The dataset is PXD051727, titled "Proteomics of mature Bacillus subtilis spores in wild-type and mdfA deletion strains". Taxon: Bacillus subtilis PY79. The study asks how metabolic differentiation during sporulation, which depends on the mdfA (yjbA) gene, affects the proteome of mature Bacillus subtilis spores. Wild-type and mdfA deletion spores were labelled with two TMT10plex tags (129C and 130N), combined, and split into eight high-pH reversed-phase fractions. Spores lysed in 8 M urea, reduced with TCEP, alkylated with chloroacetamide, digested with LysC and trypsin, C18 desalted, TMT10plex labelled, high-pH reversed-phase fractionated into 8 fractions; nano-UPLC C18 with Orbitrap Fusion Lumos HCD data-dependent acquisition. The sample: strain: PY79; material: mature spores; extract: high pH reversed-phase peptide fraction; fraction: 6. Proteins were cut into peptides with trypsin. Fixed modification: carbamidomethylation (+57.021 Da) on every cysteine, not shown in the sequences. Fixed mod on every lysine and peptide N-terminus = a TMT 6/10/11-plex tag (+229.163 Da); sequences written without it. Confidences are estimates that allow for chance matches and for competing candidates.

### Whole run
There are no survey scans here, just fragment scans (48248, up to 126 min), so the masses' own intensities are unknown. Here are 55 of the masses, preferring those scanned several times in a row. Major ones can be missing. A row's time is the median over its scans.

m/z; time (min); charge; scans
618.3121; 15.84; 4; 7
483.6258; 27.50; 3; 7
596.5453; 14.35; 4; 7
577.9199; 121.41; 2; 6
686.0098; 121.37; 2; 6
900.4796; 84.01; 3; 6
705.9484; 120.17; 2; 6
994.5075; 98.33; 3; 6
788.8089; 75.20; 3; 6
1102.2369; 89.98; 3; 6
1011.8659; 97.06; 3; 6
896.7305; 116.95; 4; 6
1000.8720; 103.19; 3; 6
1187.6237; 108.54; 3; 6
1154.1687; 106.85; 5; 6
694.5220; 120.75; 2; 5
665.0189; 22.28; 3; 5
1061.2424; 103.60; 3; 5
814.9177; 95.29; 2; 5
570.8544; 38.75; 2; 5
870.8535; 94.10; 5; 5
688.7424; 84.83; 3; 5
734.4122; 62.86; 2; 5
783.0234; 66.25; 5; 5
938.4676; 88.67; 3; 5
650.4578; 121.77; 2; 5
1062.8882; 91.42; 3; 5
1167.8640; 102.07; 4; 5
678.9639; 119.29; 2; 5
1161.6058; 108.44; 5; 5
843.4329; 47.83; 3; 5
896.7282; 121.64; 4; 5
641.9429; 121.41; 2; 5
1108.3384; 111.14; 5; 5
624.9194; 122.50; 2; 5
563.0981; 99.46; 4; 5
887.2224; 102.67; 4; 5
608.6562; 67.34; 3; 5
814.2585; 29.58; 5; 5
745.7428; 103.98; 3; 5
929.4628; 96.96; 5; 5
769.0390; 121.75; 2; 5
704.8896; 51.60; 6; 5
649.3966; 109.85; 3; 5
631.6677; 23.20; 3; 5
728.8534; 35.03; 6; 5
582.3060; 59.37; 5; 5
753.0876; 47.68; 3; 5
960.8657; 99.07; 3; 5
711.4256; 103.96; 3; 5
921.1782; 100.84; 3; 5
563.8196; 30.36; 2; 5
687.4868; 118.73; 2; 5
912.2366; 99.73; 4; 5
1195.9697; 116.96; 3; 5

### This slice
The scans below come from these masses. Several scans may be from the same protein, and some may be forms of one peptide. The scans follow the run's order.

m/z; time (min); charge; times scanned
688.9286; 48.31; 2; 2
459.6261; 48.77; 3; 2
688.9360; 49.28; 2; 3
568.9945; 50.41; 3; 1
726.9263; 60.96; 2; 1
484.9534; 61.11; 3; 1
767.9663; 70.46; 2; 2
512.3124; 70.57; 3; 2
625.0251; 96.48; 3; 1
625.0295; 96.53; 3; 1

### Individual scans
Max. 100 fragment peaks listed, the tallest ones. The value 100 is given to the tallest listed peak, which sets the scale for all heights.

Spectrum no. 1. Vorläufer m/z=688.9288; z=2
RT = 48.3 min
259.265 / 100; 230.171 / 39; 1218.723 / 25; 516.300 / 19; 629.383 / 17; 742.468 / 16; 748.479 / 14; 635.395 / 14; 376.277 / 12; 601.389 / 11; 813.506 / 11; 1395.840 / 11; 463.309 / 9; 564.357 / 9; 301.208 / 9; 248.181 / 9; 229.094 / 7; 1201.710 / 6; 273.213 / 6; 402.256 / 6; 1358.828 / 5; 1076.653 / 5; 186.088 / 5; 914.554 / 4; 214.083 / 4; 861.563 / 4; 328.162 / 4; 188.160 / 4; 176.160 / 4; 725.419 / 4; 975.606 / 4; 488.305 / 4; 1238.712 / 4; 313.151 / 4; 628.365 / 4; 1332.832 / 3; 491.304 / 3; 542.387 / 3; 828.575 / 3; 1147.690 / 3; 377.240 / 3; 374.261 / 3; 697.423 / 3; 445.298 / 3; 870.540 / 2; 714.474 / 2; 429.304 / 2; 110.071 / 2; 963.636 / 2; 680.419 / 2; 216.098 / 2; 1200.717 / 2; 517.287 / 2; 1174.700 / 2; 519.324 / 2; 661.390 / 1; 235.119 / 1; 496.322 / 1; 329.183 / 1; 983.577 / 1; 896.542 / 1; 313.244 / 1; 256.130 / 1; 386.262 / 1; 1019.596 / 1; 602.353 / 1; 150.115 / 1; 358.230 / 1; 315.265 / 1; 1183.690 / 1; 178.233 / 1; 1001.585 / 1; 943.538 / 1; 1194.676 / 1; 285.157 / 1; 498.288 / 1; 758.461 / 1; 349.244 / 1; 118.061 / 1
Top hit: ATNILATSK
Certainty: 99%
Identified fragments: {"376.277": "y1 +K", "463.309": "y2 +S", "564.357": "y3 +T", "635.395": "y4 +A", "748.479": "y5 +L", "861.563": "y6 +I", "975.606": "y7 +N", "488.305": "y7++", "1076.653": "y8 +T", "301.208": "b1 +A", "402.256": "b2 +T", "516.300": "b3 +N", "629.383": "b4 +I", "742.468": "b5 +L", "813.506": "b6 +A", "914.554": "b7 +T", "1001.585": "b8 +S", "445.298": "y2-H2O", "498.288": "b3-H2O", "896.542": "b7-H2O", "983.577": "b8-H2O", "273.213": "a1", "374.261": "a2", "601.389": "a4", "714.474": "a5", "680.419": "p-NH3++", "329.183": "internal-TNI", "230.171": "whole tag"}

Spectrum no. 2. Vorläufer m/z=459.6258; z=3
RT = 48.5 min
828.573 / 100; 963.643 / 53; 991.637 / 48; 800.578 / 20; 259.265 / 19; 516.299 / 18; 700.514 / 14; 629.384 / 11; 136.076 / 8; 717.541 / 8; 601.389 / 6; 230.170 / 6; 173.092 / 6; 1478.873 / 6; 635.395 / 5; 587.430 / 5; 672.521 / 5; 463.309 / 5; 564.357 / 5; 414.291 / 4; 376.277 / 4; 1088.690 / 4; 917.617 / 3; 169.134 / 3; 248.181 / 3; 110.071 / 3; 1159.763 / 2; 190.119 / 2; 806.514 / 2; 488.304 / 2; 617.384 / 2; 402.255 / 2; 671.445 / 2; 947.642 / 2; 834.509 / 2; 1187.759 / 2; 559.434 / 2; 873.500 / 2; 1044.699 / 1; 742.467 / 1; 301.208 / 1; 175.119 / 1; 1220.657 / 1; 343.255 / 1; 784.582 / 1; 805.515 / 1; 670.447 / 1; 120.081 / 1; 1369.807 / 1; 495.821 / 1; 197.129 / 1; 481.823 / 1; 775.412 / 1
Same neutral mass as scan 1, in a different charge state and at about the same time. Recurring here: that scan's b3, b4, b5, y1, y2, y3, y4 and y7++.
Top hit: ATNILATSK
Certainty: 90%
Identified fragments: {"376.277": "y1 +K", "463.309": "y2 +S", "564.357": "y3 +T", "635.395": "y4 +A", "488.304": "y7++ +NIL", "301.208": "b1 +A", "402.255": "b2 +T", "516.299": "b3 +N", "629.384": "b4 +I", "742.467": "b5 +L", "617.384": "y4-H2O", "601.389": "a4", "230.170": "whole tag"}

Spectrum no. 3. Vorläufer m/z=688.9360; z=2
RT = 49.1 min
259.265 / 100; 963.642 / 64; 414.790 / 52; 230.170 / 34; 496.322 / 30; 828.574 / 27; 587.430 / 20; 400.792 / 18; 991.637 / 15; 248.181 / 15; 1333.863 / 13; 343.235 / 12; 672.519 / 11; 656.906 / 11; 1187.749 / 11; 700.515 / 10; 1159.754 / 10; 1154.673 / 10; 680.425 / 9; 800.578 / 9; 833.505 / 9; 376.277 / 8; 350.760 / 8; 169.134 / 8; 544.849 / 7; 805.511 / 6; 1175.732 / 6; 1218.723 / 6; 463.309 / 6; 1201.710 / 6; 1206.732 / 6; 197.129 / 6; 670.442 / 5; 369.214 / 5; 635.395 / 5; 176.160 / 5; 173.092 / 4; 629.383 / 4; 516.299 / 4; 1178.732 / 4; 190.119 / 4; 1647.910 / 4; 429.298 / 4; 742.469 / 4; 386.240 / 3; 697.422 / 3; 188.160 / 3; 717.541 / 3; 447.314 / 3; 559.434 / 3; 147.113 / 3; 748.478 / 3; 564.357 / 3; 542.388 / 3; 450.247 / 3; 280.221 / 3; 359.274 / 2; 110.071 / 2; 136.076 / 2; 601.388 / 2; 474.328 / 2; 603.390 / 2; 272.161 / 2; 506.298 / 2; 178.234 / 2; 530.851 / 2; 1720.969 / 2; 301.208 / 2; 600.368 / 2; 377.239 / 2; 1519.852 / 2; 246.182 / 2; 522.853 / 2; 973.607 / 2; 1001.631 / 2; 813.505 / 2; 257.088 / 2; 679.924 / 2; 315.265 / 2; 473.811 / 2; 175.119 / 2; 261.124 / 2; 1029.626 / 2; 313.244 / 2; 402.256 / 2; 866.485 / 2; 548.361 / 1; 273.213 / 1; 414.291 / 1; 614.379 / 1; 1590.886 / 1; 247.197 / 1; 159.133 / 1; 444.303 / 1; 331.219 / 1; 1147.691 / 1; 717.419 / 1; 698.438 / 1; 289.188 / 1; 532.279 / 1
Same neutral mass as scan 2, in a different charge state. The peaks in common include scan 2's b2, b3, b4, b5, y1, y2, y3 and y4.
Top hit: ATNILATSK
Certainty: 90%
Identified fragments: {"376.277": "y1 +K", "463.309": "y2 +S", "564.357": "y3 +T", "635.395": "y4 +A", "748.478": "y5 +L", "301.208": "b1 +A", "402.256": "b2 +T", "516.299": "b3 +N", "629.383": "b4 +I", "742.469": "b5 +L", "813.505": "b6 +A", "273.213": "a1", "601.388": "a4", "679.924": "p-H2O++", "230.170": "whole tag"}

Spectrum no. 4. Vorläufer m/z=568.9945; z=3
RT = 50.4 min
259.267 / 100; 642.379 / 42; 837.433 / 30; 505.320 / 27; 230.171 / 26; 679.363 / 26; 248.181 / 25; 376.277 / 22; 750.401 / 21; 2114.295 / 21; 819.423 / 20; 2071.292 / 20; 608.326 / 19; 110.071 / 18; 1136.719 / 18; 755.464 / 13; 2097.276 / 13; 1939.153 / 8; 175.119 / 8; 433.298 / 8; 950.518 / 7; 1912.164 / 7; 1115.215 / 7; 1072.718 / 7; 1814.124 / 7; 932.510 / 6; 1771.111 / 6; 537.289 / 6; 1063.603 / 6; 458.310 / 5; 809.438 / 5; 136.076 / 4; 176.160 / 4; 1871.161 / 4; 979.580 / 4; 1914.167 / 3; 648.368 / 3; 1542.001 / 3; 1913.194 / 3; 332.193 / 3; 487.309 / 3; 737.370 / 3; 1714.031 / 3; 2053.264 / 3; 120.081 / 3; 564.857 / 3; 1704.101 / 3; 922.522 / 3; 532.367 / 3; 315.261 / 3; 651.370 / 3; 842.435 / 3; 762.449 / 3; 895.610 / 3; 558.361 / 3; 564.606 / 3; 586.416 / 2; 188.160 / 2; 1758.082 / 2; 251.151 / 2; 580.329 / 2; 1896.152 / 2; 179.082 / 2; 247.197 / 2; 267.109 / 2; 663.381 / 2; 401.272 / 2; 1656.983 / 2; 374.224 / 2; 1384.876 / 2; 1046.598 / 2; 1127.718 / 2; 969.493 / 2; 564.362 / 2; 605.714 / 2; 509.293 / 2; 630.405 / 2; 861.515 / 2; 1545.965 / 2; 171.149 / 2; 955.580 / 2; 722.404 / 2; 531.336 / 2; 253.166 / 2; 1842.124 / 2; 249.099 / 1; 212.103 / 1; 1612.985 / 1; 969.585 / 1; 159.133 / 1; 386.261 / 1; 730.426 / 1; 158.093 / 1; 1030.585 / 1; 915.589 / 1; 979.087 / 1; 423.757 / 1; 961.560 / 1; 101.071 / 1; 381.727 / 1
Top hit: SGYAAASILHEK
Certainty: 99%
Identified fragments: {"376.277": "y1 +K", "505.320": "y2 +E", "253.166": "y2++", "642.379": "y3 +H", "755.464": "y4 +L", "955.580": "y6 +SI", "374.224": "b2 +SG", "537.289": "b3 +Y", "608.326": "b4 +A", "679.363": "b5 +A", "750.401": "b6 +A", "837.433": "b7 +S", "950.518": "b8 +I", "1063.603": "b9 +L", "487.309": "y2-H2O", "819.423": "b7-H2O", "932.510": "b8-H2O", "509.293": "a3", "580.329": "a4", "651.370": "a5", "722.404": "a6", "809.438": "a7", "922.522": "a8", "110.071": "immonium H", "136.076": "immonium Y", "230.171": "whole tag"}

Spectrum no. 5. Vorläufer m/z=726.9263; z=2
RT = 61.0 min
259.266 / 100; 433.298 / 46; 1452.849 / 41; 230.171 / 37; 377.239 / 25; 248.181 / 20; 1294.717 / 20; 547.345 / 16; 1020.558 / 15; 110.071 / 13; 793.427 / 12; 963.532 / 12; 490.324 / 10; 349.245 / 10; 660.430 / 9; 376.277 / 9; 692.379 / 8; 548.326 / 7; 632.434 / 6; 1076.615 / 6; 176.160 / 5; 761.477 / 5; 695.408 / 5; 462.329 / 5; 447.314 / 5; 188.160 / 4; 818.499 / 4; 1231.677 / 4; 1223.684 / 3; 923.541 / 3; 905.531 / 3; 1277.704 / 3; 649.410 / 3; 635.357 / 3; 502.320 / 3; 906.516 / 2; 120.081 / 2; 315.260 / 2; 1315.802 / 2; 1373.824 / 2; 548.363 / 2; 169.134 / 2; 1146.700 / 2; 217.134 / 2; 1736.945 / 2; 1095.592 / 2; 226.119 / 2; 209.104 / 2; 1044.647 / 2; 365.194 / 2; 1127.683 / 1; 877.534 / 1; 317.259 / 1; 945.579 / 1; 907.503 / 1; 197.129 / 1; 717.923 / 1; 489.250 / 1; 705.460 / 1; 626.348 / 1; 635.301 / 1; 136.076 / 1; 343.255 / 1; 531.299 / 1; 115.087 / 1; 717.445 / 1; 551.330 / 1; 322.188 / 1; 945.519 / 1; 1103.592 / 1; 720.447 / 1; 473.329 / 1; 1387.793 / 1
Top hit: FIGITGSN(deam)GK
Certainty: 99%
Identified fragments: {"376.277": "y1 +K", "433.298": "y2 +G", "548.326": "y3 +N(deam)", "635.357": "y4 +S", "692.379": "y5 +G", "793.427": "y6 +T", "906.516": "y7 +I", "963.532": "y8 +G", "1076.615": "y9 +I", "377.239": "b1 +F", "490.324": "b2 +I", "547.345": "b3 +G", "660.430": "b4 +I", "761.477": "b5 +T", "818.499": "b6 +G", "905.531": "b7 +S", "1020.558": "b8 +N(deam)", "531.299": "y3-NH3", "945.519": "y8-H2O", "349.245": "a1", "462.329": "a2", "632.434": "a4", "877.534": "a7", "717.923": "p-H2O++", "1452.849": "p", "120.081": "immonium F", "230.171": "whole tag"}

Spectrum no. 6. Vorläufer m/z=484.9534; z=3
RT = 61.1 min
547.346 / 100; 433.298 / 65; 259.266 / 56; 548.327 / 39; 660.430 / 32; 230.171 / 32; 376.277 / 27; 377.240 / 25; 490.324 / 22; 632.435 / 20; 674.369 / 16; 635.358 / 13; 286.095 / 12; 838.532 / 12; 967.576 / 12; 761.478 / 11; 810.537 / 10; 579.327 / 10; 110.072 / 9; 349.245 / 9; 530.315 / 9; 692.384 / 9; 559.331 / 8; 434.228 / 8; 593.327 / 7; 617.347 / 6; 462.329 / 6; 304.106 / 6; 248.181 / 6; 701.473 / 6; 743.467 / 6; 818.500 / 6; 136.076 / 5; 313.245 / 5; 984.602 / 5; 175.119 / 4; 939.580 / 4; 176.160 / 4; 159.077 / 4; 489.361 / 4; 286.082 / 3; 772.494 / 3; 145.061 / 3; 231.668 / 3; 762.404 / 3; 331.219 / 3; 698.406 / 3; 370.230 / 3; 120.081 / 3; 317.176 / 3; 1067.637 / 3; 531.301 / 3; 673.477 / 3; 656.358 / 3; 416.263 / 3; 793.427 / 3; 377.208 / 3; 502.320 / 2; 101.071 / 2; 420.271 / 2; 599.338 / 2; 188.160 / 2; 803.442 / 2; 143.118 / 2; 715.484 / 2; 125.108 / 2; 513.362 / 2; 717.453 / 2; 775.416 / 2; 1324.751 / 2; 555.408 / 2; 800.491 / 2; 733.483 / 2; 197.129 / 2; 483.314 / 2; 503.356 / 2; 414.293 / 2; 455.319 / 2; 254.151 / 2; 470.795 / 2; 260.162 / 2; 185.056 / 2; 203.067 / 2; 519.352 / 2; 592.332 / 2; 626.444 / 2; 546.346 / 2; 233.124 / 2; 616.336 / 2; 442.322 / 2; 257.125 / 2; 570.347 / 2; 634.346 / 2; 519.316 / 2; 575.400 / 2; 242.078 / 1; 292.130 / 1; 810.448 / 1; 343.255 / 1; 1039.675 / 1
Same neutral mass as scan 5, in a different charge state and at about the same time. Recurring here: scan 5's b5, b6, y1, y2, y3, y4, y5 and y6.
Top hit: FIGITGSN(deam)GK
Certainty: 99%
Identified fragments: {"376.277": "y1 +K", "433.298": "y2 +G", "548.327": "y3 +N(deam)", "635.358": "y4 +S", "692.384": "y5 +G", "793.427": "y6 +T", "377.240": "b1 +F", "490.324": "b2 +I", "547.346": "b3 +G", "660.430": "b4 +I", "761.478": "b5 +T", "818.500": "b6 +G", "530.315": "y3-H2O", "531.301": "y3-NH3", "617.347": "y4-H2O", "674.369": "y5-H2O", "775.416": "y6-H2O", "743.467": "b5-H2O", "800.491": "b6-H2O", "349.245": "a1", "462.329": "a2", "519.352": "a3", "632.435": "a4", "733.483": "a5", "145.061": "internal-GS", "159.077": "internal-TG", "185.056": "internal-SN(deam)-H2O", "203.067": "internal-SN(deam)", "120.081": "immonium F", "230.171": "whole tag"}

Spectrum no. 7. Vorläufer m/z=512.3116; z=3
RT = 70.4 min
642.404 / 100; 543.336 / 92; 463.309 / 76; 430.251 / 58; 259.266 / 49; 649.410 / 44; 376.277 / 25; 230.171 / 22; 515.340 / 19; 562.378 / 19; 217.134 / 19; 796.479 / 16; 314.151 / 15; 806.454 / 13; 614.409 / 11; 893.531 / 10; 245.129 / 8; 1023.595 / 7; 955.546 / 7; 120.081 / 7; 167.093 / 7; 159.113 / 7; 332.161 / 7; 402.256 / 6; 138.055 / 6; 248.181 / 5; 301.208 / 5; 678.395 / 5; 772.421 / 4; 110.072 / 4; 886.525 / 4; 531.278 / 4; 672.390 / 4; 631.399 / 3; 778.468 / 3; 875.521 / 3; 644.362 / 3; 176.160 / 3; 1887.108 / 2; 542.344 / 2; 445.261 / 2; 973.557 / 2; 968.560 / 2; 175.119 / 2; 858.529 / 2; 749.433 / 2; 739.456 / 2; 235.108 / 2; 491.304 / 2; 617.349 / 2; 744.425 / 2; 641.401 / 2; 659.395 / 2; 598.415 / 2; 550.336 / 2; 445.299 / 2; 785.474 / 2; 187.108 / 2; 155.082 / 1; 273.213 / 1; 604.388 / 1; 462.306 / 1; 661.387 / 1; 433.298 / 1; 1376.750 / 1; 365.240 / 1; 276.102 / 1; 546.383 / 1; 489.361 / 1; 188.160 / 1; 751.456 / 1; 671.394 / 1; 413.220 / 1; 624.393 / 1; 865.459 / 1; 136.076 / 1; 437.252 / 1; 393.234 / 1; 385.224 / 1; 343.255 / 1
Top hit: AEIVPFSVSK
Certainty: 99%
Identified fragments: {"376.277": "y1 +K", "463.309": "y2 +S", "562.378": "y3 +V", "649.410": "y4 +S", "796.479": "y5 +F", "893.531": "y6 +P", "301.208": "b1 +A", "430.251": "b2 +E", "543.336": "b3 +I", "642.404": "b4 +V", "739.456": "b5 +P", "886.525": "b6 +F", "973.557": "b7 +S", "445.299": "y2-H2O", "631.399": "y4-H2O", "778.468": "y5-H2O", "875.521": "y6-H2O", "624.393": "b4-H2O", "955.546": "b7-H2O", "273.213": "a1", "402.256": "a2", "515.340": "a3", "614.409": "a4", "858.529": "a6", "159.113": "internal-SV-CO", "187.108": "internal-SV", "217.134": "internal-PF-CO", "235.108": "internal-FS", "245.129": "internal-PF", "314.151": "internal-PFS-H2O", "332.161": "internal-PFS", "120.081": "immonium F", "230.171": "whole tag"}
Another precursor seems to contribute: TNVQIFLDK, 3+, precursor 512.65. Ions: b2 445.261, y2 491.304, y3 604.388, b4 672.390, y4 751.456, b5 785.474

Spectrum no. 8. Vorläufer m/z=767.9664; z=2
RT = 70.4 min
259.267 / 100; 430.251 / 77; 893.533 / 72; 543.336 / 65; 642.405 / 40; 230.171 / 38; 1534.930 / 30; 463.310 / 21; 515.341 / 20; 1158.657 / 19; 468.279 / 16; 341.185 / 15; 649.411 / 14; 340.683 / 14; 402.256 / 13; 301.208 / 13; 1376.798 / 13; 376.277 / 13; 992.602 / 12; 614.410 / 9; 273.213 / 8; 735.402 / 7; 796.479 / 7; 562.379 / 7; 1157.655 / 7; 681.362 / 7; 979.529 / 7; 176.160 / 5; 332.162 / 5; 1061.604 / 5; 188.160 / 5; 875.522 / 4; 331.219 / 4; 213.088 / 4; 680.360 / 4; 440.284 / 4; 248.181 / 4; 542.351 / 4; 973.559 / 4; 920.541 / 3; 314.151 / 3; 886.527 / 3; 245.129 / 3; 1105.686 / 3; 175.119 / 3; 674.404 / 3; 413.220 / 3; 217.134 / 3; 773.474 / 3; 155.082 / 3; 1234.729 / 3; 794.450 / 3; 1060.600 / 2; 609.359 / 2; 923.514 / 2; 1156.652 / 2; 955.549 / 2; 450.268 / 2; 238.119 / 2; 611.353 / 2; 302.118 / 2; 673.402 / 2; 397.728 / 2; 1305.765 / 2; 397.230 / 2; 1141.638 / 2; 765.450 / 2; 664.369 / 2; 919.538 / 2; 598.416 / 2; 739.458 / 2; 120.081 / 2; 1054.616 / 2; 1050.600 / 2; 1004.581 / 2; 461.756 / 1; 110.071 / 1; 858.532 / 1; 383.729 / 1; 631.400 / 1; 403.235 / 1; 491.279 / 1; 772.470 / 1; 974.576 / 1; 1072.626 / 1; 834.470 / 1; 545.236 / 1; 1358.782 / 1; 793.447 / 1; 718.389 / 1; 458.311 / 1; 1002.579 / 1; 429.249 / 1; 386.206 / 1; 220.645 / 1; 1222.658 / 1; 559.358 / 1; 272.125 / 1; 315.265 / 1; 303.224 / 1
The same neutral mass as scan 7, in a different charge state and at about the same time. Recurring here: scan 7's b6, b7, y1, y2, y3, y4, y5 and y6.
Top hit: AEIVPFSVSK
Certainty: 99%
Identified fragments: {"376.277": "y1 +K", "463.310": "y2 +S", "562.379": "y3 +V", "649.411": "y4 +S", "796.479": "y5 +F", "893.533": "y6 +P", "992.602": "y7 +V", "1105.686": "y8 +I", "1234.729": "y9 +E", "301.208": "b1 +A", "430.251": "b2 +E", "543.336": "b3 +I", "642.405": "b4 +V", "739.458": "b5 +P", "886.527": "b6 +F", "973.559": "b7 +S", "1072.626": "b8 +V", "631.400": "y4-H2O", "875.522": "y6-H2O", "609.359": "y9-NH3++", "955.549": "b7-H2O", "1054.616": "b8-H2O", "273.213": "a1", "402.256": "a2", "515.341": "a3", "614.410": "a4", "858.532": "a6", "1534.930": "p", "217.134": "internal-PF-CO", "245.129": "internal-PF", "314.151": "internal-PFS-H2O", "332.162": "internal-PFS", "120.081": "immonium F", "230.171": "whole tag"}
Another precursor seems to contribute: THPDLQGVPGM(ox)FVNTVALR, 3+, precursor 766.41. Ions: y1 175.119, y4 458.311, b2 468.279, y5 559.358, y6 673.402, b4 680.360, y7 772.470, b5 793.447, y8 919.538

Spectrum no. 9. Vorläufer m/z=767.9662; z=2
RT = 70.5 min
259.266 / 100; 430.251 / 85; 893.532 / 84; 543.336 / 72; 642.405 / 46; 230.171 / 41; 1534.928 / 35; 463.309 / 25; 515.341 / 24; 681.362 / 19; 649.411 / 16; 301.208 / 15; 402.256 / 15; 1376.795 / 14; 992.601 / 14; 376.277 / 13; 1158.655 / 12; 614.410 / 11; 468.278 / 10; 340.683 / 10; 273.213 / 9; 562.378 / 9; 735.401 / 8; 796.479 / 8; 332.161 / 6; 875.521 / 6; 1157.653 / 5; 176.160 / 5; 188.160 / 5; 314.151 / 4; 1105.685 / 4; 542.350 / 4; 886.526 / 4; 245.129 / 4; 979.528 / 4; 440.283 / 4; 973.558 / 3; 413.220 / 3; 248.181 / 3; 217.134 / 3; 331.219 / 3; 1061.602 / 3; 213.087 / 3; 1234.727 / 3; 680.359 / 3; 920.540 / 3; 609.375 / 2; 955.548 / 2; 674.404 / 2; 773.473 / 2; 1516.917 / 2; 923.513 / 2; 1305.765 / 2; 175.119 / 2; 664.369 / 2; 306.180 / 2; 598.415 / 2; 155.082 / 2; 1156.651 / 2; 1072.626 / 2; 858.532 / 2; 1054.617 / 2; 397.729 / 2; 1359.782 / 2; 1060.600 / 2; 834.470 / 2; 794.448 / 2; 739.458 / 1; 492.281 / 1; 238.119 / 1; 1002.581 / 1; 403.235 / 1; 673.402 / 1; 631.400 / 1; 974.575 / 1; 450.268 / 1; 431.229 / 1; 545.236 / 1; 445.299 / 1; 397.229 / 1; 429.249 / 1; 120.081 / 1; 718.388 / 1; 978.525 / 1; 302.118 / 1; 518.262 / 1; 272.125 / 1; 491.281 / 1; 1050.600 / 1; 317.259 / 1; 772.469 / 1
Same precursor as scan 8 and at about the same time. Recurring here: that scan's y2, y3, y4, y5, y6, y7, y8 and y9.
Top hit: AEIVPFSVSK
Certainty: 99%
Identified fragments: {"376.277": "y1 +K", "463.309": "y2 +S", "562.378": "y3 +V", "649.411": "y4 +S", "796.479": "y5 +F", "893.532": "y6 +P", "992.601": "y7 +V", "1105.685": "y8 +I", "1234.727": "y9 +E", "301.208": "b1 +A", "430.251": "b2 +E", "543.336": "b3 +I", "642.405": "b4 +V", "739.458": "b5 +P", "886.526": "b6 +F", "973.558": "b7 +S", "1072.626": "b8 +V", "445.299": "y2-H2O", "631.400": "y4-H2O", "875.521": "y6-H2O", "955.548": "b7-H2O", "1054.617": "b8-H2O", "273.213": "a1", "402.256": "a2", "515.341": "a3", "614.410": "a4", "858.532": "a6", "1534.928": "p", "217.134": "internal-PF-CO", "245.129": "internal-PF", "314.151": "internal-PFS-H2O", "332.161": "internal-PFS", "431.229": "internal-VPFS", "518.262": "internal-PFSVS", "120.081": "immonium F", "230.171": "whole tag"}
Another precursor seems to contribute: THPDLQGVPGM(ox)FVNTVALR, 3+, precursor 766.41. Ions: y1 175.119, b2 468.278, y6 673.402, b4 680.359, y7 772.469, b7 978.525

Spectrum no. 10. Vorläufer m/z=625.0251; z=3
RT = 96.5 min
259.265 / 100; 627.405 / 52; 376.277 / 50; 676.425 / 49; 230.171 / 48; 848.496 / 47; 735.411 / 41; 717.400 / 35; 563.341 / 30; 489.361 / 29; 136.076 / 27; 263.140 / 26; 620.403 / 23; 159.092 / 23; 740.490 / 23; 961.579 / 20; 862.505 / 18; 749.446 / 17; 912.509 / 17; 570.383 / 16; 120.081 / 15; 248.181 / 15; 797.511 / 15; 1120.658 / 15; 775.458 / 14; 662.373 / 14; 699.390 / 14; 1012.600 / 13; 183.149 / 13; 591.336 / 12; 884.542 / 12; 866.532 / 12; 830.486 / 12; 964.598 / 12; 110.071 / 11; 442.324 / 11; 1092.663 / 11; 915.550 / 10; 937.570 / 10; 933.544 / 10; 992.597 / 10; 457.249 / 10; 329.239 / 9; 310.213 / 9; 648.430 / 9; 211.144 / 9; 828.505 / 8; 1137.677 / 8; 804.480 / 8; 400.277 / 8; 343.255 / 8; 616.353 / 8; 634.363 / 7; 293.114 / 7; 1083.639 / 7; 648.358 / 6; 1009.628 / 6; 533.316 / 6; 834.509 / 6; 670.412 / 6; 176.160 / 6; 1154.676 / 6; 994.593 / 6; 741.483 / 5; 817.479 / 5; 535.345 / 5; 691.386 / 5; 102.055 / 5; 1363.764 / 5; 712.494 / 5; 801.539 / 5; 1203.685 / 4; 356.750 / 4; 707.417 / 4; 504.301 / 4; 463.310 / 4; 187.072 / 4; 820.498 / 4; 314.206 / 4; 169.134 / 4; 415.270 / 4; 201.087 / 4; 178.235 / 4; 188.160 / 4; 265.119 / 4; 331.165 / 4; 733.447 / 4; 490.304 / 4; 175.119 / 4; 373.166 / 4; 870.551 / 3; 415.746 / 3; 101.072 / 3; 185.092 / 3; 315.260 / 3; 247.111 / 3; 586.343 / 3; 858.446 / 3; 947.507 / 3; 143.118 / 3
Top hit: TTTTTLIYEMLK
Certainty: 90%
Identified fragments: {"376.277": "y1 +K", "489.361": "y2 +L", "620.403": "y3 +M", "749.446": "y4 +E", "912.509": "y5 +Y", "533.316": "b3 +TTT", "634.363": "b4 +T", "735.411": "b5 +T", "848.496": "b6 +L", "961.579": "b7 +I", "1120.658": "y7-H2O", "662.373": "y9-NH3++", "616.353": "b4-H2O", "717.400": "b5-H2O", "830.486": "b6-H2O", "707.417": "a5", "820.498": "a6", "102.055": "immonium E", "136.076": "immonium Y", "230.171": "whole tag"}

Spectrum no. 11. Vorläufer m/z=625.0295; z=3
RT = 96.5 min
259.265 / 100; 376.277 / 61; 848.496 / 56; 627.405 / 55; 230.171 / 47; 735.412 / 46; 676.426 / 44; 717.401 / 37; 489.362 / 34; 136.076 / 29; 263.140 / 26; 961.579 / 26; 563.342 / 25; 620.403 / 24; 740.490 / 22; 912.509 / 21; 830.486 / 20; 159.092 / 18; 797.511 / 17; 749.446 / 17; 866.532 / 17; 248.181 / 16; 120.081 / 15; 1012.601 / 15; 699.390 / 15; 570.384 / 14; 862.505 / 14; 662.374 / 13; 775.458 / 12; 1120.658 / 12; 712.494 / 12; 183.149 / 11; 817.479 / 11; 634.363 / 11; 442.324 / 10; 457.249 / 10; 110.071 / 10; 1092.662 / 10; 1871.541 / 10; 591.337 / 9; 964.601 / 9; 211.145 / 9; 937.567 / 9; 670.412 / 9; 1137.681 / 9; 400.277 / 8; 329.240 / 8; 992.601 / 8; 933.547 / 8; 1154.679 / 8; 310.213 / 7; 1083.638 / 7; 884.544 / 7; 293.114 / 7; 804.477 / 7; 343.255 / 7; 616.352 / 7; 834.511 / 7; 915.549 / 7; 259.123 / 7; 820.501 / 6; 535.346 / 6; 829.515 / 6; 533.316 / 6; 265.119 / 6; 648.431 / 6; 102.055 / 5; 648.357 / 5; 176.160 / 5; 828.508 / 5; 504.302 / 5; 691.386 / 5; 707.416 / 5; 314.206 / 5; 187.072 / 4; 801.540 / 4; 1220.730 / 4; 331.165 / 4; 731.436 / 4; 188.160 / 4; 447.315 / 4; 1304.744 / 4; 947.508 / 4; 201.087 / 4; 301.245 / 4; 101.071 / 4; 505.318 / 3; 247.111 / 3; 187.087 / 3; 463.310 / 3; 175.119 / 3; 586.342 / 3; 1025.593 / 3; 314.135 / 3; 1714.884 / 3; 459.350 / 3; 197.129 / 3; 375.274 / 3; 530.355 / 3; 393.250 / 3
Same precursor as scan 10 and at about the same time. Shared peaks include scan 10's b5, b6, b7, y1, y2, y3, y4 and y5.
Top hit: TTTTTLIYEMLK
Certainty: 99%
Identified fragments: {"376.277": "y1 +K", "489.362": "y2 +L", "620.403": "y3 +M", "749.446": "y4 +E", "912.509": "y5 +Y", "1025.593": "y6 +I", "533.316": "b3 +TTT", "634.363": "b4 +T", "735.412": "b5 +T", "848.496": "b6 +L", "961.579": "b7 +I", "731.436": "y4-H2O", "1120.658": "y7-H2O", "662.374": "y9-NH3++", "616.352": "b4-H2O", "717.401": "b5-H2O", "830.486": "b6-H2O", "505.318": "a3", "707.416": "a5", "820.501": "a6", "102.055": "immonium E", "136.076": "immonium Y", "230.171": "whole tag"}

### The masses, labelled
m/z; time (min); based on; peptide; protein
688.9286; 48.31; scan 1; ATNILATSK; murD
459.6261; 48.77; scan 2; ATNILATSK; murD
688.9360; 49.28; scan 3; ATNILATSK; murD
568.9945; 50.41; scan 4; SGYAAASILHEK; murD
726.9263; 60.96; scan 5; FIGITGSN(deam)GK; murD
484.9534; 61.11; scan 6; FIGITGSN(deam)GK; murD
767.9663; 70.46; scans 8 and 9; AEIVPFSVSK; murD
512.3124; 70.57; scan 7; AEIVPFSVSK; murD
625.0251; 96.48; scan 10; TTTTTLIYEMLK; murD
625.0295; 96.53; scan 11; TTTTTLIYEMLK; murD

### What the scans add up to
- Scans 1, 2, 3, 4, 5, 6, 7, 8, 9, 10 and 11: 5 peptides of UDP-N-acetylmuramoylalanine--D-glutamate ligase (murD, Q03522). These scans cover residues 20-31, 115-136, 239-248 and 333-341 of its 451 residues.